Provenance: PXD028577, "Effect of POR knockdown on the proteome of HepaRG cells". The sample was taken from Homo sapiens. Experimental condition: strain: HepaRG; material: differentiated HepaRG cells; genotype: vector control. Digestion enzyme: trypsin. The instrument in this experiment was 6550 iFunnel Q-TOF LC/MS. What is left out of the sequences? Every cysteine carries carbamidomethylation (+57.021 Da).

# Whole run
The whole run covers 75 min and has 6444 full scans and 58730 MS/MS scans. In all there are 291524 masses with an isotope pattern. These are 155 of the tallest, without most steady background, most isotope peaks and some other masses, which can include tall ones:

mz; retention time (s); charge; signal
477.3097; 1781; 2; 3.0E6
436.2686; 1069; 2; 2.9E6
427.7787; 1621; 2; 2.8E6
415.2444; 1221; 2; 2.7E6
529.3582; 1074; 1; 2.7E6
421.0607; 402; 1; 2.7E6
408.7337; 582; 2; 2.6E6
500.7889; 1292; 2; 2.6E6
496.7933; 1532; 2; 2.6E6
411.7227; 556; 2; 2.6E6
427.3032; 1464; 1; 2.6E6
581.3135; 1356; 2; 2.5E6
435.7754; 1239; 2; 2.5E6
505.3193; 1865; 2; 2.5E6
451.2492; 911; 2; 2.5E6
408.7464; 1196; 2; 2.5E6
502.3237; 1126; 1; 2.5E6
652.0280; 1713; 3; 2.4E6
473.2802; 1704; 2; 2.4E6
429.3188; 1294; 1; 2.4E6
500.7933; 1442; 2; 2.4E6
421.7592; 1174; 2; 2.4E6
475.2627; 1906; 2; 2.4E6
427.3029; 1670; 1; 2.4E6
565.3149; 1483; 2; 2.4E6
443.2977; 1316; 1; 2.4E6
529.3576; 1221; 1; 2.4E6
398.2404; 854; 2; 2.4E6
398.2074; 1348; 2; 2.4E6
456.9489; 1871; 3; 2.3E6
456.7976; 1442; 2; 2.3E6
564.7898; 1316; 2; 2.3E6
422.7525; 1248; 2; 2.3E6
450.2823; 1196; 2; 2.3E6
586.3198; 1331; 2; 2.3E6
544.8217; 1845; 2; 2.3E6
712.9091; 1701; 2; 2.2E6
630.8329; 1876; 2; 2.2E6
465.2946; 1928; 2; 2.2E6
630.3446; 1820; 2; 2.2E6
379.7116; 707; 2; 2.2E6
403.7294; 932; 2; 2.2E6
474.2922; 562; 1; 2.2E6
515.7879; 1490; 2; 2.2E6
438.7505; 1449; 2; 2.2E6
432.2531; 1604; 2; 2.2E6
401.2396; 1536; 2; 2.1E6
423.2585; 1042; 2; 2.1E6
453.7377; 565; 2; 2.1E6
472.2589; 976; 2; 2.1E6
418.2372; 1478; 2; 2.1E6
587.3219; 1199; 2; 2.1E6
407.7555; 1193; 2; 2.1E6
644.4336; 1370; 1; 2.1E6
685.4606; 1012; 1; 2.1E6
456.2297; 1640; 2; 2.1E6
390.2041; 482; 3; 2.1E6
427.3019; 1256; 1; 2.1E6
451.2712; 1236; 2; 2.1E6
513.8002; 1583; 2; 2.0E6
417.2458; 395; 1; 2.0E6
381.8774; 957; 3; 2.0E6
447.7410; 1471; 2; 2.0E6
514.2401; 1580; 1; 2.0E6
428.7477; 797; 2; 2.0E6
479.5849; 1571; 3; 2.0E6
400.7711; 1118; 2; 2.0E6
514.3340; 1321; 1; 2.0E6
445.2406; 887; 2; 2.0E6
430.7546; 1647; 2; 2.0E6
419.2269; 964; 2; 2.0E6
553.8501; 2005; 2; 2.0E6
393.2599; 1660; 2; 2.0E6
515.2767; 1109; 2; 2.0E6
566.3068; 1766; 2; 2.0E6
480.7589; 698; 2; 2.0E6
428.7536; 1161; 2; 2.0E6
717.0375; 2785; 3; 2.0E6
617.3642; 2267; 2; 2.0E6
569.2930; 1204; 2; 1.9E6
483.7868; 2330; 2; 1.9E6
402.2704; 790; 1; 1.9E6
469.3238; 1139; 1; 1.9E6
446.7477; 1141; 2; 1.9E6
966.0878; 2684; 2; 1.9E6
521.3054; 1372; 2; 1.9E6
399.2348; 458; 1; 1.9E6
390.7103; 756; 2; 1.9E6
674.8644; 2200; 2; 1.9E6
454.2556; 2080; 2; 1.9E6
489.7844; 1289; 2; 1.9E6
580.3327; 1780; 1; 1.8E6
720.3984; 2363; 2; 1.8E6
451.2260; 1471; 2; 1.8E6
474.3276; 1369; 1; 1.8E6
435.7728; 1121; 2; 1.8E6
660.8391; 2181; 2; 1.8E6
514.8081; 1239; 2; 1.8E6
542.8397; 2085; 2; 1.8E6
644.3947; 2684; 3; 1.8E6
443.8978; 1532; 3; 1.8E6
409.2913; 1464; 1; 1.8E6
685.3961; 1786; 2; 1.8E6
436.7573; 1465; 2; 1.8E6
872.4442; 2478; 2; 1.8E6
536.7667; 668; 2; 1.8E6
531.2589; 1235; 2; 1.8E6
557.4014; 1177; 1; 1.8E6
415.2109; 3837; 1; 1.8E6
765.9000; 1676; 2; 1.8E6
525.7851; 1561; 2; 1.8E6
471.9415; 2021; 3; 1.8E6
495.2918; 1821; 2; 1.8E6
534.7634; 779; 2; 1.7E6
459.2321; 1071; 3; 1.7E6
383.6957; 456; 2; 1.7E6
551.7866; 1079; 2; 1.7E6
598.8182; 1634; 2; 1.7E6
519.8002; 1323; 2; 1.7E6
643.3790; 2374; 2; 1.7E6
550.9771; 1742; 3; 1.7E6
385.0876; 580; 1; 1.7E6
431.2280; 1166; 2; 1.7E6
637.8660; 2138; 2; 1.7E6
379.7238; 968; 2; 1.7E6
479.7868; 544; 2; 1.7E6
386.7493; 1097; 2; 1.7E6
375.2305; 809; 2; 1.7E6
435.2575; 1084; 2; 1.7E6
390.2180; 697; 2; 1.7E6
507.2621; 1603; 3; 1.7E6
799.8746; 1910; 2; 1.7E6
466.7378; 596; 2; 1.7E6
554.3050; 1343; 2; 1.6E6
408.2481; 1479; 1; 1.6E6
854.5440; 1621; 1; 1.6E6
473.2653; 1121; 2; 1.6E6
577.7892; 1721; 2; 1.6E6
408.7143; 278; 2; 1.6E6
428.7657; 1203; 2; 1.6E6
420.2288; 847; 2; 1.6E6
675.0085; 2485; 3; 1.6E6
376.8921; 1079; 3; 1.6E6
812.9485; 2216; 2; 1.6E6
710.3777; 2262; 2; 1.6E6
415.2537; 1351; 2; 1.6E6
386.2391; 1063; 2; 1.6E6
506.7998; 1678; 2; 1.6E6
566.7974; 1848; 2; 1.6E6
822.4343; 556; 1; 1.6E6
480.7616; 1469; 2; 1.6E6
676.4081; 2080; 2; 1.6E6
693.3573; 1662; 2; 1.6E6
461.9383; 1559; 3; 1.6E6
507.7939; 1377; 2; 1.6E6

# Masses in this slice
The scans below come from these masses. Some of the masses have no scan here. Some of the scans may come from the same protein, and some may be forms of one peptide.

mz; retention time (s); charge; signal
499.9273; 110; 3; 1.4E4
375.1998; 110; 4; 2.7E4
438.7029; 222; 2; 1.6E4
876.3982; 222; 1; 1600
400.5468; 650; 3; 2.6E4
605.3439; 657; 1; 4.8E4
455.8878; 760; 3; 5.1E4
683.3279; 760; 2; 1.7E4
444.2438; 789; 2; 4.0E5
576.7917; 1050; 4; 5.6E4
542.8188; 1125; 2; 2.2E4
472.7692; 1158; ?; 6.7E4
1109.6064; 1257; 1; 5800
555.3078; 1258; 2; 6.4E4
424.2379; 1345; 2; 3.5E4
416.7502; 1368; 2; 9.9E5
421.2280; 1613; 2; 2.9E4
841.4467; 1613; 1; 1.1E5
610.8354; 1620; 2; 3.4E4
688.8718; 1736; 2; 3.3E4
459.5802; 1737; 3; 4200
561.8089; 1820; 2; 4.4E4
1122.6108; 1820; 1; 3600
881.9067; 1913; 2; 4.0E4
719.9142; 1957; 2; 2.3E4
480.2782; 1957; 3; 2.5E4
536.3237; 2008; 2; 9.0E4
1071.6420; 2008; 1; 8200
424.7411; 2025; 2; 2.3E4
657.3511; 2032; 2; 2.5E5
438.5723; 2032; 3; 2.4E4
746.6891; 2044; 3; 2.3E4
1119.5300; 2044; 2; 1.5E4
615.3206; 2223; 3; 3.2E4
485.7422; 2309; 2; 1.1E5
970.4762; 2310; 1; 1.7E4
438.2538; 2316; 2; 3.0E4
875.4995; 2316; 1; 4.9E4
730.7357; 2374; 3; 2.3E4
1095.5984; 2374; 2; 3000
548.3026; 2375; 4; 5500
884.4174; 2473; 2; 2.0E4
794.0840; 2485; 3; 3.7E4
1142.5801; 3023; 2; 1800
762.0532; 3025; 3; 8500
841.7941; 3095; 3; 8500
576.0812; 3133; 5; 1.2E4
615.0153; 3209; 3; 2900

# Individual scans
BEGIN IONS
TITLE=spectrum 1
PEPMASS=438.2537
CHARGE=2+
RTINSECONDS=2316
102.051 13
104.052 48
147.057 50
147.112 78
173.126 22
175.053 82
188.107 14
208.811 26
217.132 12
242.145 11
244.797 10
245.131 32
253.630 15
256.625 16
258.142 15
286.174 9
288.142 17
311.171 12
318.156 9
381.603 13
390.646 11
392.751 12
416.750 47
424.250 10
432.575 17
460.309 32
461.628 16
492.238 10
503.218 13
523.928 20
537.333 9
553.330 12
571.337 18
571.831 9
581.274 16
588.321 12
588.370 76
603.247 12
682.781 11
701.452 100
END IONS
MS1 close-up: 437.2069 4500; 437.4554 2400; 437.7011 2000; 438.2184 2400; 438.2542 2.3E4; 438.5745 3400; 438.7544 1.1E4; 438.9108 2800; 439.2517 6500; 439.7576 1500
Labelled peaks: 147.112 (y1 +K), 460.309 (y4 +SII), 588.370 (y5 +Q), 701.452 (y6 +L), 175.053 (b1 +(carb)-M), 503.218 (b4 +LQS), 571.337 (y5-NH3), 286.174 (y5-NH3++), 147.057 (a1), 104.052 (immonium M)
Leading candidate: (carb)-MLQSIIK [very likely]

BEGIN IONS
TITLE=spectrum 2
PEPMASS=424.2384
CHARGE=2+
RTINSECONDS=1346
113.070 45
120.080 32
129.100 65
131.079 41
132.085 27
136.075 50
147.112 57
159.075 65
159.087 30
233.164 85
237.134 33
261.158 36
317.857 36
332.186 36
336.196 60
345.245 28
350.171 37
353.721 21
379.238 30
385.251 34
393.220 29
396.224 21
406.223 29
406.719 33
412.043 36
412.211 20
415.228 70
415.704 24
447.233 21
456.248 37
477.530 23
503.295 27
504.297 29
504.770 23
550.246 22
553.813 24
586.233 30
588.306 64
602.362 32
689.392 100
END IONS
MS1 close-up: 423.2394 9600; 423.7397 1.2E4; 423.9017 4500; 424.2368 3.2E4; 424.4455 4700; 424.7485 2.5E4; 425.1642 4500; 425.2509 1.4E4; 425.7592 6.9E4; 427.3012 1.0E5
Labelled peaks: 147.112 (y1 +K), 503.295 (y4 +GWL), 602.362 (y5 +V), 689.392 (y6 +S), 159.075 (b2 +GT), 129.100 (y1-H2O), 336.196 (y6-H2O++), 131.079 (a2), 415.228 (parent-H2O++)
Leading candidate: GTSVGWLK [likely]

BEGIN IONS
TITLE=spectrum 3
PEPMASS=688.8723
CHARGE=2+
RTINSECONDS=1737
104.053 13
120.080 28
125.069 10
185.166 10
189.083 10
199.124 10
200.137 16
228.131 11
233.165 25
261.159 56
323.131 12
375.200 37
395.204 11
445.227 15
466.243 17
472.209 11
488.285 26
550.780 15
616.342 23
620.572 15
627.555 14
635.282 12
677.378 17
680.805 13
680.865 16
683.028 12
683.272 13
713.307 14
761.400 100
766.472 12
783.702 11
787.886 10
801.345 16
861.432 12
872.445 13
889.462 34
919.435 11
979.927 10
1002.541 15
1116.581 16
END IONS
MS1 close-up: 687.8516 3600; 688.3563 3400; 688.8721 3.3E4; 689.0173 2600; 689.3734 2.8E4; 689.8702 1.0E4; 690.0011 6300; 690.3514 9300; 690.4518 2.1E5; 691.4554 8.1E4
Labelled peaks: 761.400 (y7), 889.462 (y8 +Q), 445.227 (y8++), 1002.541 (y9 +L), 1116.581 (y10 +N), 261.159 (b2 +FI), 375.200 (b3 +N), 488.285 (b4 +L), 616.342 (b5 +Q), 233.165 (a2), 200.137 (internal-IN-CO), 228.131 (internal-IN), 120.080 (immonium F)
Leading candidate: FINLQPSTLTDK [very likely]

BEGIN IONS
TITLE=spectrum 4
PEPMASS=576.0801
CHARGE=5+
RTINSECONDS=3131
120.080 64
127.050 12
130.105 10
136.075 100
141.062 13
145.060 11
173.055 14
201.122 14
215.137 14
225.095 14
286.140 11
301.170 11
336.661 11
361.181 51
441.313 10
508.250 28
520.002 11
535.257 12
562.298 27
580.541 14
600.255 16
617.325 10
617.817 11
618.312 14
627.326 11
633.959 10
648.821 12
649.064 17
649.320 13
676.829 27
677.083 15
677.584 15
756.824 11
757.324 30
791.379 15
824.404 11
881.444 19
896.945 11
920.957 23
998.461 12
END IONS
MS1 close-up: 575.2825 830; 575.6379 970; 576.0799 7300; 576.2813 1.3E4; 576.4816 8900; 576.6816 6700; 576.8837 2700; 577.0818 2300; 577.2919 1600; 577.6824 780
Labelled peaks: none
Leading candidate: no reliable match

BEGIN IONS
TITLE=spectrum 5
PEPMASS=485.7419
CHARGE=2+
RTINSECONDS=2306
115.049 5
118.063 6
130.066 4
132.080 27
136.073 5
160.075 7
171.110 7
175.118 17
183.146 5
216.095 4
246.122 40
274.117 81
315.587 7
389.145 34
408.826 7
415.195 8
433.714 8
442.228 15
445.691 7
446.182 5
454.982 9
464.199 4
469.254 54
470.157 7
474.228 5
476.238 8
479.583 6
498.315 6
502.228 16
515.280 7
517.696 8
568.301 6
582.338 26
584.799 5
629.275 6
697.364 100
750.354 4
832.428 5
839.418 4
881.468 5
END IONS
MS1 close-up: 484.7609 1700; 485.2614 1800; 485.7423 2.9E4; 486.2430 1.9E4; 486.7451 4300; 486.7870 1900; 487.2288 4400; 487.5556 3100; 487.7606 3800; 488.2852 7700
Labelled peaks: 175.118 (y1 +R), 469.254 (y3 +FF), 582.338 (y4 +I), 697.364 (y5 +D), 442.228 (y6++ +W), 274.117 (b2 +SW), 389.145 (b3 +D), 502.228 (b4 +I), 433.714 (y6-NH3++), 246.122 (a2), 415.195 (internal-WDI)
Leading candidate: SWDIFFR [near certain]

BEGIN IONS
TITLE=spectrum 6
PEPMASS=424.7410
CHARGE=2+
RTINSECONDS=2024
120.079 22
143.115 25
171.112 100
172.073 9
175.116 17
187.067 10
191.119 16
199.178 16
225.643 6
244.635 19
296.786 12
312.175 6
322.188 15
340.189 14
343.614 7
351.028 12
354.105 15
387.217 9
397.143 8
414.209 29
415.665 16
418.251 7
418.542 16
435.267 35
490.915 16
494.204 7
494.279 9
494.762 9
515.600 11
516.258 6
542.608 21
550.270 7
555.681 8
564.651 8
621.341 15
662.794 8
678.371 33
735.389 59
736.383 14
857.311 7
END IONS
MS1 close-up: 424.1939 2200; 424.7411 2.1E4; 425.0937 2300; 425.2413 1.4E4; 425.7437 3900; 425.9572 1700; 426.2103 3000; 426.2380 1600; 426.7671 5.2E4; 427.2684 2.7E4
Labelled peaks: 175.116 (y1 +R), 322.188 (y2 +F), 435.267 (y3 +L), 621.341 (y4 +W), 678.371 (y5 +G), 735.389 (y6 +G), 171.112 (b2 +LG), 414.209 (b4 +GW), 418.251 (y3-NH3), 143.115 (a2), 120.079 (immonium F)
Leading candidate: LGGWLFR [near certain]

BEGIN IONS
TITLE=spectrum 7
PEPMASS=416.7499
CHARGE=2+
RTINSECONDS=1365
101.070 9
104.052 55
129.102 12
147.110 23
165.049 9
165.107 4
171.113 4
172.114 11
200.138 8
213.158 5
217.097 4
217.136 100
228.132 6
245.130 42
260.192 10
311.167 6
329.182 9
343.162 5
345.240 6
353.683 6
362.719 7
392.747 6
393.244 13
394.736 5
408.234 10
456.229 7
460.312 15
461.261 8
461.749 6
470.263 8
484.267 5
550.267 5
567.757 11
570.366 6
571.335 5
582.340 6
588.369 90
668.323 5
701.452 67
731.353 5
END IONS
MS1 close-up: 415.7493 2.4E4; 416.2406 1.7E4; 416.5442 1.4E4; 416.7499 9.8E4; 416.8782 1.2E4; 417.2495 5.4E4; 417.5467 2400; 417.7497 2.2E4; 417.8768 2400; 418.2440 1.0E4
Labelled peaks: 147.110 (y1 +K), 260.192 (y2 +I), 460.312 (y4 +SI), 588.369 (y5 +Q), 701.452 (y6 +L), 245.130 (b2 +ML), 129.102 (y1-H2O), 570.366 (y5-H2O), 571.335 (y5-NH3), 217.136 (a2), 408.234 (parent-NH3++), 311.167 (internal-LQS-H2O), 329.182 (internal-LQS), 101.070 (immonium Q), 104.052 (immonium M)
Leading candidate: MLQSIIK [toss-up]; alternatively MLQSLLK [toss-up]
These differ only by I and L, which have the same mass.

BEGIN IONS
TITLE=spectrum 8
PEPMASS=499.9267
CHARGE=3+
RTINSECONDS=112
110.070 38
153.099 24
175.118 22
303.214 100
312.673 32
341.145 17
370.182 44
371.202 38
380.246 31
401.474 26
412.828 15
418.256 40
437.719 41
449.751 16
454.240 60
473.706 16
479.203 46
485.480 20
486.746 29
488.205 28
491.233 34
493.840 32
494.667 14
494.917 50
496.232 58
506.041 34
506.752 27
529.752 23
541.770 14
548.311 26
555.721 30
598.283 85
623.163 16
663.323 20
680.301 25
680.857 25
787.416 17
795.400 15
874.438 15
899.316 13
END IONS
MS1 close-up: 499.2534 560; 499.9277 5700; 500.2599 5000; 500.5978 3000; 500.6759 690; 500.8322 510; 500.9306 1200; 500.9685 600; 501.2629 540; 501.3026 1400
Labelled peaks: 175.118 (y1 +R), 303.214 (y2 +K), 874.438 (y7), 437.719 (y7++), 680.857 (y11++), 454.240 (y11+++), 312.673 (b5++), 370.182 (b6++ +D), 491.233 (b8++ +QN), 598.283 (b10++ +VD), 371.202 (y6-H2O++), 110.070 (immonium H)
Leading candidate: HHVLHDQNVDKR [near certain]

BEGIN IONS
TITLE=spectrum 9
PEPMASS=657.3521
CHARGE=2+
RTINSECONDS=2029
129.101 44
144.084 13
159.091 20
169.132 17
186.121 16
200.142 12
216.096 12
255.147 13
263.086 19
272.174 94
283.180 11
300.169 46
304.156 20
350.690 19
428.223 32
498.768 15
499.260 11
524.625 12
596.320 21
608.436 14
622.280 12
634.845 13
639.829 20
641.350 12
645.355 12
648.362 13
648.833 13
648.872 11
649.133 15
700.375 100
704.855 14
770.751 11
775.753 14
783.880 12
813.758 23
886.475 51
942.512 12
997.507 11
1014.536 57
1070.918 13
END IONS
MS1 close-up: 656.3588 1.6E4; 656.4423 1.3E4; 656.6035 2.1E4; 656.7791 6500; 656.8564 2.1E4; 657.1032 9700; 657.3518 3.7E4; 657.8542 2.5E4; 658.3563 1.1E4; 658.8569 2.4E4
Labelled peaks: 304.156 (y2 +ER), 700.375 (y5 +PIW), 350.690 (y5++), 886.475 (y7 +SV), 1014.536 (y8 +Q), 300.169 (b2 +WI), 428.223 (b3 +Q), 997.507 (y8-NH3), 498.768 (y8-H2O++), 499.260 (y8-NH3++), 596.320 (b5-H2O), 272.174 (a2), 648.833 (parent-NH3++), 216.096 (internal-QS), 159.091 (immonium W)
Leading candidate: WIQSVPIWER [very likely]

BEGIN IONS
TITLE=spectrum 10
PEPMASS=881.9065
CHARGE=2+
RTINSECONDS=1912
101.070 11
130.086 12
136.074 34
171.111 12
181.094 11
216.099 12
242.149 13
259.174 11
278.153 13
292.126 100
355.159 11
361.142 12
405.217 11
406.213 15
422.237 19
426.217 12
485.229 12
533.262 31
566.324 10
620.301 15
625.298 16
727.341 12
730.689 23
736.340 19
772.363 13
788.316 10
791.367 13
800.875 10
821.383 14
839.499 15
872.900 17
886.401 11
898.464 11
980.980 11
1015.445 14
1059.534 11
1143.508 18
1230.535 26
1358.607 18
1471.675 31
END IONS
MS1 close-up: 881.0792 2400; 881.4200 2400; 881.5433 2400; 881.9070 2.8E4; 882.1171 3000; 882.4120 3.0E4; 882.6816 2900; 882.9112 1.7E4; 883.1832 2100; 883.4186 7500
Labelled peaks: 278.153 (y2 +MK), 625.298 (y5 +EAF), 772.363 (y6 +F), 886.401 (y7 +N), 1015.445 (y8 +E), 1143.508 (y9 +Q), 1230.535 (y10 +S), 1358.607 (y11 +Q), 1471.675 (y12 +L), 736.340 (y12++), 292.126 (b2 +YQ), 405.217 (b3 +L), 533.262 (b4 +Q), 620.301 (b5 +S), 130.086 (y1-NH3), 727.341 (y12-H2O++), 791.367 (y13-H2O++), 872.900 (parent-H2O++), 242.149 (internal-QL), 101.070 (immonium Q), 136.074 (immonium Y)
Leading candidate: YQLQSQENFEAFMK [near certain]

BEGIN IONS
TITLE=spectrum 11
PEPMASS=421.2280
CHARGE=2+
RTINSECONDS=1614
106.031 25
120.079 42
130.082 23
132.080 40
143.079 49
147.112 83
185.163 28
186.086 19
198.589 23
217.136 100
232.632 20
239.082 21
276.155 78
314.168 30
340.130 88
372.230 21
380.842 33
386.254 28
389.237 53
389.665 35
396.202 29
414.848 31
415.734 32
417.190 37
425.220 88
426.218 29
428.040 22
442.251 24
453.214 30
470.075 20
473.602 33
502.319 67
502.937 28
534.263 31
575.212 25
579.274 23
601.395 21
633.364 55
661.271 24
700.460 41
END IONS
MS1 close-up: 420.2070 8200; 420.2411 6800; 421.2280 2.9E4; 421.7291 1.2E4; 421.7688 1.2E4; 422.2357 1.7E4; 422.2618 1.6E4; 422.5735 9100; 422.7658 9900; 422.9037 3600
Labelled peaks: 147.112 (y1 +K), 276.155 (y2 +E), 389.237 (y3 +L), 502.319 (y4 +I), 633.364 (y5 +M), 340.130 (b3 +(pyro)-QPM), 453.214 (b4 +I), 425.220 (a4)
Leading candidate: (pyro)-QPMILEK [near certain]

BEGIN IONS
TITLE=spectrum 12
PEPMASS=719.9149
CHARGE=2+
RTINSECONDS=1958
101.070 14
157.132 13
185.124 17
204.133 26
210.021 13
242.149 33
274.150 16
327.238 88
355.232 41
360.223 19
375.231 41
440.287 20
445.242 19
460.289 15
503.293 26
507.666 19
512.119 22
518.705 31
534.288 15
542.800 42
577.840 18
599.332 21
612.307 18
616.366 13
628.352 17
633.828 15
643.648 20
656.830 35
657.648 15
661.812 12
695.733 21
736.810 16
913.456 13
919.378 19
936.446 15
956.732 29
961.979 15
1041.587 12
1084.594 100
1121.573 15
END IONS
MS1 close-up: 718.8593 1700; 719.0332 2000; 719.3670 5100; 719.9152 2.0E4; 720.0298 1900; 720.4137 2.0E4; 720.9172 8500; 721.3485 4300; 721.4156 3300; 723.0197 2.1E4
Labelled peaks: 204.133 (y2 +GK), 375.231 (y3 +K(carb)), 503.293 (y4 +Q), 1084.594 (y9), 542.800 (y9++), 185.124 (b2 +AI), 242.149 (b3 +G), 355.232 (b4 +L), 534.288 (y9-NH3++), 157.132 (a2), 327.238 (a4), 101.070 (immonium Q)
Leading candidate: AIGLPEELIQK(carb)GK [very likely]

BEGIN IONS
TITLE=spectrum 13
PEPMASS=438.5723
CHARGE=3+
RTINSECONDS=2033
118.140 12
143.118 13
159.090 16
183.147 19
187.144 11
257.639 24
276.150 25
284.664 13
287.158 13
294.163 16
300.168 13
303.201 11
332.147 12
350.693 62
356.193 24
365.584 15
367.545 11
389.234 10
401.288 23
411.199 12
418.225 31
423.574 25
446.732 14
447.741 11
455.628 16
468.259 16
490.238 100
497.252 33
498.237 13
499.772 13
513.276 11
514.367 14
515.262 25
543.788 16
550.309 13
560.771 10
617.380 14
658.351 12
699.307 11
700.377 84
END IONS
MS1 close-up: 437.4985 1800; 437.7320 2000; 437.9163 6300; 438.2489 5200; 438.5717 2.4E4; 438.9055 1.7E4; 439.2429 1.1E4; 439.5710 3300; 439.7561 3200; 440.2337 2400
The same neutral mass as scan 9, in a different charge state and at about the same time. Shared peaks include that scan's b2, y5 and y5++.
Labelled peaks: 490.238 (y3 +WER), 700.377 (y5 +PI), 350.693 (y5++), 300.168 (b2 +WI), 515.262 (b4 +QS), 411.199 (b3-NH3), 497.252 (b4-H2O), 498.237 (b4-NH3), 159.090 (immonium W)
Leading candidate: WIQSVPIWER [very likely]

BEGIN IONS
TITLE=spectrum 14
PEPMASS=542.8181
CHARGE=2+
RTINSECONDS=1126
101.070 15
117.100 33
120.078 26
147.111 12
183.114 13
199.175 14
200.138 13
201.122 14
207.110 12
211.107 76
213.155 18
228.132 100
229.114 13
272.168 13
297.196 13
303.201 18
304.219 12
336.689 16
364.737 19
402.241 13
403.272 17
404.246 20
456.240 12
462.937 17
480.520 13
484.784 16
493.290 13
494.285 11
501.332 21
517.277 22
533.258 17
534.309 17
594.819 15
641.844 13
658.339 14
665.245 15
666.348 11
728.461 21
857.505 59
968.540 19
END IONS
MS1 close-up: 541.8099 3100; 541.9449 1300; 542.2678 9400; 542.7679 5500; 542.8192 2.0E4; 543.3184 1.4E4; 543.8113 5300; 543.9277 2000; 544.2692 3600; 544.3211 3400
Labelled peaks: 147.111 (y1 +K), 303.201 (y3 +GV), 501.332 (y5 +VV), 728.461 (y7 +VQ), 364.737 (y7++), 857.505 (y8 +E), 493.290 (y9++ +Q), 228.132 (b2 +VQ), 456.240 (b4 +EV), 968.540 (y9-NH3), 211.107 (b2-NH3), 666.348 (b6-NH3), 200.138 (a2), 534.309 (parent-NH3++), 101.070 (immonium Q)
Leading candidate: VQEVQVVGVK [near certain]

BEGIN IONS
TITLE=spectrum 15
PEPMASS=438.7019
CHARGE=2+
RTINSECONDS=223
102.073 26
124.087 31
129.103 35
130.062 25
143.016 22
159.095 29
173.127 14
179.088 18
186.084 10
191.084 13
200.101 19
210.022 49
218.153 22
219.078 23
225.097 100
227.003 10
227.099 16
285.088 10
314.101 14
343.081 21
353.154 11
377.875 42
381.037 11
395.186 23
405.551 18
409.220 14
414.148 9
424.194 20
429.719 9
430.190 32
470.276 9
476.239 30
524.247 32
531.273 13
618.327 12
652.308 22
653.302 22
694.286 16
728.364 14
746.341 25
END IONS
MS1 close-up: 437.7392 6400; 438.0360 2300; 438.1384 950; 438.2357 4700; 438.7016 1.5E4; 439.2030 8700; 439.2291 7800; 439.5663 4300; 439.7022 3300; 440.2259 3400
Labelled peaks: 409.220 (y3 +FSR), 524.247 (y4 +D), 652.308 (y5 +Q), 395.186 (y6++ +H), 225.097 (b2 +SH), 353.154 (b3 +Q), 430.190 (parent-NH3++)
Leading candidate: SHQDFSR [very likely]

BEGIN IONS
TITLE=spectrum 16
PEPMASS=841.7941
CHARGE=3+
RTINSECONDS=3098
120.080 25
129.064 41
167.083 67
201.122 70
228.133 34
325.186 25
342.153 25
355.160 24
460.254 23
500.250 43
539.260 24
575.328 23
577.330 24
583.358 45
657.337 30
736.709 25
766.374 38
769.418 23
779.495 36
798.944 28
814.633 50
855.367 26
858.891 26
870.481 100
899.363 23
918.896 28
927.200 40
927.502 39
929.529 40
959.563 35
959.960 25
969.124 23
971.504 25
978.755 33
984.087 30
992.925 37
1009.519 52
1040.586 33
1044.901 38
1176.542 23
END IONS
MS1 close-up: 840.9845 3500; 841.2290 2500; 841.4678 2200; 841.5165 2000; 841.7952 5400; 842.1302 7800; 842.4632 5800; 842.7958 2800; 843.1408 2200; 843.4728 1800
Labelled peaks: 575.328 (y4), 870.481 (y7 +PTP), 927.502 (y8 +G), 1040.586 (y9 +I), 500.250 (b5-H2O), 769.418 (b8-H2O), 228.133 (internal-AGV), 120.080 (immonium F)
Leading candidate: EAGLFGLVNNAGVAGIIGPTPWLTR [toss-up]

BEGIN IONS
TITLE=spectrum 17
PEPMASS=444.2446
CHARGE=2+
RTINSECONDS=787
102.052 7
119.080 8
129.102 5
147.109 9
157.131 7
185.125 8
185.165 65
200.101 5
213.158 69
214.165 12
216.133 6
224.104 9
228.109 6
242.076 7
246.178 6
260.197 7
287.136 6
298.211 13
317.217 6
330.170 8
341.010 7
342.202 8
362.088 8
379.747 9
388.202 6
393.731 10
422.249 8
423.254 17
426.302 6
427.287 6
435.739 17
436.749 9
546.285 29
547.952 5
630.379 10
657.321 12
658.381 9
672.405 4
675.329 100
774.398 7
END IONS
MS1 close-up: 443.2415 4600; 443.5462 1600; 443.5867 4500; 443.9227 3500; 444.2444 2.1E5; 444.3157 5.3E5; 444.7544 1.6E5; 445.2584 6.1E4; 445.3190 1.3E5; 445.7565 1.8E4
Labelled peaks: 546.285 (y4), 675.329 (y5 +E), 213.158 (b2 +VL), 342.202 (b3 +E), 287.136 (y2-NH3), 657.321 (y5-H2O), 185.165 (a2), 435.739 (parent-NH3++)
Leading candidate: VLELEER [long shot]; alternatively LVEIDNGK [long shot]
Different peptides fit this precursor.

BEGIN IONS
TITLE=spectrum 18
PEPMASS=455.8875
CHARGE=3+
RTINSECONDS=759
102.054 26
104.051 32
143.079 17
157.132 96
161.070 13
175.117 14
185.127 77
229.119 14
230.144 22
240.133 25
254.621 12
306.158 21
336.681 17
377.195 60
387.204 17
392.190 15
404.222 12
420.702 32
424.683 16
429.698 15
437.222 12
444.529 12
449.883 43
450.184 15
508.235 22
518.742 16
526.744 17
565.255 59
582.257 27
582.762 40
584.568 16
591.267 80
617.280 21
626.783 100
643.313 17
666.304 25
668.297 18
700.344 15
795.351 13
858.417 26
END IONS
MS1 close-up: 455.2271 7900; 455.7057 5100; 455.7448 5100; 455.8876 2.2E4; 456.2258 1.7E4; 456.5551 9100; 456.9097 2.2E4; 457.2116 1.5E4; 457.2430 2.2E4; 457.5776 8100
Labelled peaks: 175.117 (y1 +R), 306.158 (y2 +M), 377.195 (y3 +A), 508.235 (y4 +M), 254.621 (y4++), 565.255 (y5 +G), 666.304 (y6 +T), 795.351 (y7 +E), 526.744 (y9++ +KE), 591.267 (y10++ +E), 626.783 (y11++ +A), 185.127 (b2 +LA), 700.344 (b6), 858.417 (b8 +TG), 582.257 (y10-H2O++), 420.702 (b8-H2O++), 157.132 (a2), 449.883 (parent-H2O+++), 102.054 (immonium E), 104.051 (immonium M)
Leading candidate: LAEKEETGMAMR [near certain]

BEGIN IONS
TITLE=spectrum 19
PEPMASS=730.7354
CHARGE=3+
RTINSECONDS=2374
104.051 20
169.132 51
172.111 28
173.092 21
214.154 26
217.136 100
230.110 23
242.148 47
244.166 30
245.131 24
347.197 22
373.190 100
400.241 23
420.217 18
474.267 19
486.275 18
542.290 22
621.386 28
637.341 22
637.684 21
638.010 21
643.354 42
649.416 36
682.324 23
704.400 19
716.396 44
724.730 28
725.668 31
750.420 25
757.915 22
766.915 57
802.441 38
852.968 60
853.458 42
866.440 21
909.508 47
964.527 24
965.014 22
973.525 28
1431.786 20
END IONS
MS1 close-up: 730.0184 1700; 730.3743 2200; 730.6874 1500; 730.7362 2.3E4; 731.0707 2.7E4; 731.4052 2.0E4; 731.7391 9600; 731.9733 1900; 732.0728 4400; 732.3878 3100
Labelled peaks: 621.386 (y5), 750.420 (y6 +E), 964.527 (y8 +VD), 1431.786 (y13), 716.396 (y13++), 766.915 (y14++ +T), 802.441 (y15++ +A), 852.968 (y16++ +T), 909.508 (y17++ +L), 973.525 (y18++ +Q), 245.131 (b2 +MI), 373.190 (b3 +Q), 486.275 (b4 +L), 757.915 (y14-H2O++), 965.014 (y18-NH3++), 217.136 (a2), 724.730 (parent-H2O+++), 173.092 (internal-TA), 214.154 (internal-IQ-CO), 242.148 (internal-IQ), 104.051 (immonium M)
Leading candidate: MIQLTATPVSALVDEPVHIR [very likely]

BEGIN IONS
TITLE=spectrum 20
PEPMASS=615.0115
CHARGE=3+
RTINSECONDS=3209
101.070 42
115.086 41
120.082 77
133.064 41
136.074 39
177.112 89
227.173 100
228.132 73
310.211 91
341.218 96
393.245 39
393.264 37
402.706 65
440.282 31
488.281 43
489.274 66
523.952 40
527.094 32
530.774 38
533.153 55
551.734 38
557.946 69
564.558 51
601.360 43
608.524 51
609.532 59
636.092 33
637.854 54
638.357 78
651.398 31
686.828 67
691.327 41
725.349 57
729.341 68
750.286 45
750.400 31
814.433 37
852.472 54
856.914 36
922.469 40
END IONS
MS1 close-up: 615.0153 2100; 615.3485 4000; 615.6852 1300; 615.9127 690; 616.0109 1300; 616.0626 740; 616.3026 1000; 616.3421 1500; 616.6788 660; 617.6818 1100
Labelled peaks: 488.281 (y4), 601.360 (y5 +L), 637.854 (y11++), 228.132 (b2 +(carb)-AL), 341.218 (b3 +L), 440.282 (b4 +V), 136.074 (immonium Y), 638.357 (y11++ isotope)
Leading candidate: (carb)-ALLVEPVINSYLLAER [toss-up]

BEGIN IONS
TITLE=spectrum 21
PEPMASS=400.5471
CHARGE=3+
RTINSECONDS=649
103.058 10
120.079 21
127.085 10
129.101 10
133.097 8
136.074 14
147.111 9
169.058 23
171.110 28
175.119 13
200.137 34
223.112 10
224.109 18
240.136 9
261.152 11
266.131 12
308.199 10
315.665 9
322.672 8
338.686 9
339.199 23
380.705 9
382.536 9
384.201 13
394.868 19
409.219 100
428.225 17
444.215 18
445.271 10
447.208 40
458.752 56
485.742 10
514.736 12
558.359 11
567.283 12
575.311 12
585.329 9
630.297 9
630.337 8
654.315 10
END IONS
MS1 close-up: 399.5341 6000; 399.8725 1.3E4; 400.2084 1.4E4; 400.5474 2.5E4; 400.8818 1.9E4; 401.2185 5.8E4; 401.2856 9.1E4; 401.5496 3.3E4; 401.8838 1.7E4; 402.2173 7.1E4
Labelled peaks: none
Leading candidate: none found

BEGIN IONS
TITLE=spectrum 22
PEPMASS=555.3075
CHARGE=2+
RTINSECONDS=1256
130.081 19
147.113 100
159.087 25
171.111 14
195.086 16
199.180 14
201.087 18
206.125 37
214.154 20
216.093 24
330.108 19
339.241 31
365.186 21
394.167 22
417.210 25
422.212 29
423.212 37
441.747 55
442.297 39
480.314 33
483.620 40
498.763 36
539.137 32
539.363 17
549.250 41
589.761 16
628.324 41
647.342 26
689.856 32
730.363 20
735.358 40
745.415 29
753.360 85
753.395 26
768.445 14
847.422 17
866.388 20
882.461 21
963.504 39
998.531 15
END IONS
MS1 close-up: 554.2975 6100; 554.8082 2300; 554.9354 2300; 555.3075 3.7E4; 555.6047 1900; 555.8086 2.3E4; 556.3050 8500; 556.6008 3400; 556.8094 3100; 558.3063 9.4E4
Labelled peaks: 147.113 (y1 +K), 745.415 (y7), 882.461 (y8 +H), 441.747 (y8++), 498.763 (y10++ +GG), 171.111 (b2 +LG), 365.186 (b4 +GH), 422.212 (b5 +G), 753.360 (b8 +PSF), 963.504 (b10 +PL), 735.358 (b8-H2O)
Leading candidate: LGGHGPSFPLK [near certain]

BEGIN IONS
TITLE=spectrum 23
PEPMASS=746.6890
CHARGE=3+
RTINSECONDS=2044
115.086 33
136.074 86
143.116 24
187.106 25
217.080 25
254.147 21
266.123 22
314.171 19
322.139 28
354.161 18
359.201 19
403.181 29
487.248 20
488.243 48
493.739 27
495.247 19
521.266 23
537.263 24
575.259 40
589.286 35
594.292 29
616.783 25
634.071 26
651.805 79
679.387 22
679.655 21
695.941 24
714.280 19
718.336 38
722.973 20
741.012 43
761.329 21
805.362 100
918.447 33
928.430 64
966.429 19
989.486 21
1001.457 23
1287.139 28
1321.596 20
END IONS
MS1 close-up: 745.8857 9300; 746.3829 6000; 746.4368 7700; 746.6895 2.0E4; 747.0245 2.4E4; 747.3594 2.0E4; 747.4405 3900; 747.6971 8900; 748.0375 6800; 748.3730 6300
Labelled peaks: 359.201 (y3 +SPR), 488.243 (y4 +E), 589.286 (y5 +T), 718.336 (y6 +E), 805.362 (y7 +S), 403.181 (y7++), 918.447 (y8 +L), 989.486 (y9 +A), 495.247 (y9++), 928.430 (b8), 537.263 (y10-NH3++), 741.012 (parent-NH3+++), 217.080 (internal-ES), 322.139 (internal-GYT), 136.074 (immonium Y)
Leading candidate: SPWVESEIGYTALSETESPR [very likely]

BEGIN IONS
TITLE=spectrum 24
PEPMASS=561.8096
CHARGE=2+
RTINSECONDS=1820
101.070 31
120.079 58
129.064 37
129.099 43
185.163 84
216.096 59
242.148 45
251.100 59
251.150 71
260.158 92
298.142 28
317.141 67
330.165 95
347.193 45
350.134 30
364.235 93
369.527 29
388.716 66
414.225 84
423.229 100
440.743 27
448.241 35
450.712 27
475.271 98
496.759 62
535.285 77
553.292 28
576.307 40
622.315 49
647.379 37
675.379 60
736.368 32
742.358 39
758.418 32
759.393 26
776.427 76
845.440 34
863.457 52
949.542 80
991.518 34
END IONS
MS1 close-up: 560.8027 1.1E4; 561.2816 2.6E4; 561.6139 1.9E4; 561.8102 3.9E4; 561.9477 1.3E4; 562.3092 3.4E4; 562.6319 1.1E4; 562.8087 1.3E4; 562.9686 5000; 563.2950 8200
Labelled peaks: 260.158 (y2 +QL), 347.193 (y3 +S), 448.241 (y4 +T), 759.393 (y7 +PDV), 251.150 (b2 +HL), 364.235 (b3 +I), 576.307 (b5 +PD), 675.379 (b6 +V), 776.427 (b7 +T), 388.716 (b7++), 863.457 (b8 +S), 991.518 (b9 +Q), 242.148 (y2-H2O), 330.165 (y3-NH3), 742.358 (y7-NH3), 758.418 (b7-H2O), 845.440 (b8-H2O), 423.229 (b8-H2O++), 553.292 (parent-NH3++), 216.096 (internal-SQ), 101.070 (immonium Q)
Leading candidate: HLIPDVTSQL [near certain]

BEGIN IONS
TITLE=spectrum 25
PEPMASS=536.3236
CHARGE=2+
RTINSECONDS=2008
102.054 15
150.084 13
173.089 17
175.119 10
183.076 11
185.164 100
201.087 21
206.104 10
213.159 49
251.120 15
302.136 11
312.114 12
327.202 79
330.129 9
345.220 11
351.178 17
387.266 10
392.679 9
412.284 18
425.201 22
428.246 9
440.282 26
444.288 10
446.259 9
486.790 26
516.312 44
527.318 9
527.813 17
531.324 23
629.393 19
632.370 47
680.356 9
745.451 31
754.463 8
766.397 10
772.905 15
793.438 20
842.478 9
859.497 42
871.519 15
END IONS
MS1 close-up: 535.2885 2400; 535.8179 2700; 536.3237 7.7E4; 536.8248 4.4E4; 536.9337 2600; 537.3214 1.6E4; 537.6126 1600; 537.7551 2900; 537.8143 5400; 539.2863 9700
Labelled peaks: 175.119 (y1 +R), 345.220 (y3 +LG), 444.288 (y4 +V), 531.324 (y5 +S), 632.370 (y6 +T), 745.451 (y7 +I), 859.497 (y8 +N), 486.790 (y9++ +I), 213.159 (b2 +VI), 327.202 (b3 +N), 440.282 (b4 +I), 842.478 (y8-NH3), 185.164 (a2), 527.318 (parent-H2O++), 527.813 (parent-NH3++)
Leading candidate: VINITSVLGR [very likely]
Apparently also in the isolation window: EAEILEVLR (2+), giving 201.087 (b2), 330.129 (b3), 516.312 (y4), 629.393 (y5), 871.519 (y7)

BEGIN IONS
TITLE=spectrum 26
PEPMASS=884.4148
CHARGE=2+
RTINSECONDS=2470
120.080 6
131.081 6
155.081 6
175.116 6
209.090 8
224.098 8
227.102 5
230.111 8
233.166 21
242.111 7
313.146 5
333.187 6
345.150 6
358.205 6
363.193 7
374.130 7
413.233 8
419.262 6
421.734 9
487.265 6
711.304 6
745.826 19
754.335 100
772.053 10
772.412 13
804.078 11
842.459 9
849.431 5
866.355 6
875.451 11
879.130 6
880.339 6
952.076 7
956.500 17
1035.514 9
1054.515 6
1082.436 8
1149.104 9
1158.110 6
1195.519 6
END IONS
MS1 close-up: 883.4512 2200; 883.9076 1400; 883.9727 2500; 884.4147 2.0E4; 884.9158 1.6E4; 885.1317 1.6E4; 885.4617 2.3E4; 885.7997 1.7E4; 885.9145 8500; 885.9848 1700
Labelled peaks: 175.116 (y1 +R), 1082.436 (y9), 1195.519 (y10 +L), 754.335 (y14++), 358.205 (b3 +FIP), 745.826 (y14-NH3++), 233.166 (a2), 155.081 (internal-PG), 242.111 (internal-PGS), 313.146 (internal-PGSA), 120.080 (immonium F)
Leading candidate: FIPGSALNGMVEMMDR [very likely]

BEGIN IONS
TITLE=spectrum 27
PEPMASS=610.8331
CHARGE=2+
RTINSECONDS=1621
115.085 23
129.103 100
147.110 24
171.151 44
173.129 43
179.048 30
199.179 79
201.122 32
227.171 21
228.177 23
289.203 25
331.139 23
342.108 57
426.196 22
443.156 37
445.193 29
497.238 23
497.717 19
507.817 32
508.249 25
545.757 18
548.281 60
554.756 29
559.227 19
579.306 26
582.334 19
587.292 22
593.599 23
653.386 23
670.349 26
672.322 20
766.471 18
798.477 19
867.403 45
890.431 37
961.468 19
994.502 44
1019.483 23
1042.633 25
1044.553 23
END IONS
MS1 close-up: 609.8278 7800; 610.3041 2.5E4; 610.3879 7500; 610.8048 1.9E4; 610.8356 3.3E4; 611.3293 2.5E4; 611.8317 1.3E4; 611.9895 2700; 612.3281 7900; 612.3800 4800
Labelled peaks: 179.048 (y1 +C), 342.108 (y2 +Y), 443.156 (y3 +T), 994.502 (y9), 1042.633 (b10), 199.179 (a2)
Leading candidate: LLKPGGVLTYC [long shot]

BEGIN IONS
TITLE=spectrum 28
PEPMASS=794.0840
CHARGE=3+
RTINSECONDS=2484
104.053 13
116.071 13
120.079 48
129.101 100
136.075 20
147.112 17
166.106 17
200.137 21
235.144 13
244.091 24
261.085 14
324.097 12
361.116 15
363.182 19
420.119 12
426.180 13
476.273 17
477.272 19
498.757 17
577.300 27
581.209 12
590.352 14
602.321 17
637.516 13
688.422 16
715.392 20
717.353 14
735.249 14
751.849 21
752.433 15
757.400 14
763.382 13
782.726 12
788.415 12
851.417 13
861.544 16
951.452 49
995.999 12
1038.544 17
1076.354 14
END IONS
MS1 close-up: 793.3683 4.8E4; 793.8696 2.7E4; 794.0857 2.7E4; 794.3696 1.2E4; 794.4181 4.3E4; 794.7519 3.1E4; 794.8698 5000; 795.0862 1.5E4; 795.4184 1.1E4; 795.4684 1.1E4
Labelled peaks: 147.112 (y1 +K), 577.300 (y5), 763.382 (y6 +W), 951.452 (y8 +TS), 715.392 (b13++), 129.101 (y1-H2O), 861.544 (b9-H2O), 757.400 (b14-NH3++), 788.415 (parent-NH3+++), 477.272 (internal-VLTY), 104.053 (immonium M), 136.075 (immonium Y)
Leading candidate: LLKPGGVLTYCNLTSWGELMK [toss-up]

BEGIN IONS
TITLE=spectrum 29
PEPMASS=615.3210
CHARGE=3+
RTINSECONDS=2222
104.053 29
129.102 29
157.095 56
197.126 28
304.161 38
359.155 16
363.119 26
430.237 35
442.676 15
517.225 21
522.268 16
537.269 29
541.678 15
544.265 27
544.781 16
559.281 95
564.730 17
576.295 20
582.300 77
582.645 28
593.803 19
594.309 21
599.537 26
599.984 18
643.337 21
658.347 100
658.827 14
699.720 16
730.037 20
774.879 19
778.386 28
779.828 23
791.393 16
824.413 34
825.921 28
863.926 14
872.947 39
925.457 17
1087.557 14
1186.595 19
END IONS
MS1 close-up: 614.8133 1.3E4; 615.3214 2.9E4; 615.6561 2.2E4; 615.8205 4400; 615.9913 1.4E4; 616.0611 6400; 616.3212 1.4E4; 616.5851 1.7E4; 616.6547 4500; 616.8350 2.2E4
Labelled peaks: 430.237 (y4), 559.281 (y5 +E), 658.347 (y6 +V), 774.879 (y13++), 824.413 (y14++ +V), 872.947 (y15++ +P), 197.126 (b2 +VP), 1186.595 (b10), 593.803 (b10++), 643.337 (b11++ +V), 863.926 (y15-H2O++), 925.457 (b8-NH3), 778.386 (b14-NH3++), 104.053 (immonium M), 594.309 (b10++ isotope)
Leading candidate: VPVFRPMDLMVEASPR [very likely]

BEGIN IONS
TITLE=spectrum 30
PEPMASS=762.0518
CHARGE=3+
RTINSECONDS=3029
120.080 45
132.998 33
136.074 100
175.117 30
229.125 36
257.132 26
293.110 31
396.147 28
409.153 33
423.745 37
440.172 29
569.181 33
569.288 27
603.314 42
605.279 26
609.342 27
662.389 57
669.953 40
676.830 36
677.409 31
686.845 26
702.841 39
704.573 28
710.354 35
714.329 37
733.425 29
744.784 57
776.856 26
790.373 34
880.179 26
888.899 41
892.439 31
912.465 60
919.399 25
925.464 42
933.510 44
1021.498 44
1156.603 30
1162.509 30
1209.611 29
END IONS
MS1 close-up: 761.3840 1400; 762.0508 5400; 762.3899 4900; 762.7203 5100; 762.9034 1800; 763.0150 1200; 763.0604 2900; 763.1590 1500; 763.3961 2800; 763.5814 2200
Labelled peaks: 175.117 (y1 +R), 662.389 (y5), 733.425 (y6 +A), 933.510 (y8 +EA), 1209.611 (y10 +FE), 686.845 (y11++ +Y), 912.465 (b8), 1021.498 (y17-NH3++), 120.080 (immonium F), 136.074 (immonium Y)
Leading candidate: KPEVTDLEYFEEAANFLLR [very likely]

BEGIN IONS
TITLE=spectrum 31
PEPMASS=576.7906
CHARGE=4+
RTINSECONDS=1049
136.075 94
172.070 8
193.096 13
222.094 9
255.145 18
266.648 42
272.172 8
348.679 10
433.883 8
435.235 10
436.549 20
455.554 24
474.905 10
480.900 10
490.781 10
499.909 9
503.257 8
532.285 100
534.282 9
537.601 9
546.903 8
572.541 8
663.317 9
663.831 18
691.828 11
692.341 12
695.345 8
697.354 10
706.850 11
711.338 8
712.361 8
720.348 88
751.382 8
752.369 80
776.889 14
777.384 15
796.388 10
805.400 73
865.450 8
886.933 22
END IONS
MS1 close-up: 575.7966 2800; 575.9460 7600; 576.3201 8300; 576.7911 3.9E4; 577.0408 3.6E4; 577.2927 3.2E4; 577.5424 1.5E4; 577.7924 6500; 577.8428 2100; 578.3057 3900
Labelled peaks: none
Leading candidate: not identified

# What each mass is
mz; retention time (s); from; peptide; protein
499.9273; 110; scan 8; HHVLHDQNVDKR; OGDH
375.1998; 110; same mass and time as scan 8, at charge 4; HHVLHDQNVDKR; OGDH
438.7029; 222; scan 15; SHQDFSR; CKAP4
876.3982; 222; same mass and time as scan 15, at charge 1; SHQDFSR; CKAP4
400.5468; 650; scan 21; no label; -
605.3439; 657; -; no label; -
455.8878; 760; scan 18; LAEKEETGMAMR; TGM2
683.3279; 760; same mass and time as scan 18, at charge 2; LAEKEETGMAMR; TGM2
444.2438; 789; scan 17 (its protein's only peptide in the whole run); VLELEER (only a guess); KIFC1 (or a close relative), if the peptide is right (rests on one peptide)
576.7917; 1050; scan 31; no label; -
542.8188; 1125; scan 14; VQEVQVVGVK; ACSF2
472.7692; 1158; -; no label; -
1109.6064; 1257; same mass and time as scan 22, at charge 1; LGGHGPSFPLK; XRCC5
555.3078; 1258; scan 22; LGGHGPSFPLK; XRCC5
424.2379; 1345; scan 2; GTSVGWLK (uncertain); CHDH, if the peptide is right
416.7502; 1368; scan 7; MLQSIIK (I or L uncertain); ATP5MJ (or a close relative)
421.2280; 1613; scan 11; (pyro)-QPMILEK; TUFM
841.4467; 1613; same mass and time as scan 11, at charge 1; (pyro)-QPMILEK; TUFM
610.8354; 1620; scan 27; LLKPGGVLTYC (only a guess); GAMT, if the peptide is right
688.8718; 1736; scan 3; FINLQPSTLTDK; ATAD1
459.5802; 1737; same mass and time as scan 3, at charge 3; FINLQPSTLTDK; ATAD1
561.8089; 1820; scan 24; HLIPDVTSQL; BAAT
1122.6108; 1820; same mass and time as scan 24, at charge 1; HLIPDVTSQL; BAAT
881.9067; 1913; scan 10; YQLQSQENFEAFMK; FABP1
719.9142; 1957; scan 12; AIGLPEELIQK(carb)GK; FABP1
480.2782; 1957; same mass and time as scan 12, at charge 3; AIGLPEELIQK(carb)GK; FABP1
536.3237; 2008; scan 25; VINITSVLGR; RDH5
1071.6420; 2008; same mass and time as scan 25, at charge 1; VINITSVLGR; RDH5
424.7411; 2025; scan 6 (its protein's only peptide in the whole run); LGGWLFR; HSD3B7 (rests on one peptide)
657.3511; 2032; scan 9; WIQSVPIWER; SULT2A1
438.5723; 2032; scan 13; WIQSVPIWER; SULT2A1
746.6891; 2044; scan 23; SPWVESEIGYTALSETESPR; SULT2A1
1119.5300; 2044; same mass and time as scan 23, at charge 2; SPWVESEIGYTALSETESPR; SULT2A1
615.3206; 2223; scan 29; VPVFRPMDLMVEASPR; PPP2R2A
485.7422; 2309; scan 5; SWDIFFR; OGDH
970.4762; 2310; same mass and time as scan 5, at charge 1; SWDIFFR; OGDH
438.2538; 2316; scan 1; (carb)-MLQSIIK; ATP5MJ (or a close relative)
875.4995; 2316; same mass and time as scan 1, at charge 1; (carb)-MLQSIIK; ATP5MJ (or a close relative)
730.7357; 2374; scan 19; MIQLTATPVSALVDEPVHIR; BAAT
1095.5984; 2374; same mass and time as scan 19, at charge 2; MIQLTATPVSALVDEPVHIR; BAAT
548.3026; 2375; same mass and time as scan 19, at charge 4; MIQLTATPVSALVDEPVHIR; BAAT
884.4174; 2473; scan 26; FIPGSALNGMVEMMDR; IARS2
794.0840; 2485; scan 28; LLKPGGVLTYCNLTSWGELMK (uncertain); GAMT, if the peptide is right
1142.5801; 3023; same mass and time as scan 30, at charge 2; KPEVTDLEYFEEAANFLLR; BAAT
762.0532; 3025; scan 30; KPEVTDLEYFEEAANFLLR; BAAT
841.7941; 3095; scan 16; EAGLFGLVNNAGVAGIIGPTPWLTR (uncertain); RDH5, if the peptide is right
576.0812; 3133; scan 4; no label; -
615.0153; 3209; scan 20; (carb)-ALLVEPVINSYLLAER (only a guess); TGM2, if the peptide is right

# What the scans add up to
- Scans 5 and 8: 2 peptides of 2-oxoglutarate dehydrogenase complex component E1 (OGDH, Q02218). These scans cover residues 75-81 and 687-698 of its 1023 residues.
- Scans 9, 13 and 23: 2 peptides of Sulfotransferase 2A1 (SULT2A1, Q06520). These scans cover residues 65-94 of its 285 residues.
- Scans 10 and 12: 2 peptides of Fatty acid-binding protein, liver (FABP1, P07148). These scans cover residues 7-33 of its 127 residues.
- Scans 19, 24 and 30: 3 peptides of Bile acid-CoA:amino acid N-acyltransferase (BAAT, Q14032). These scans cover residues 1-20, 202-220 and 409-418 of its 418 residues.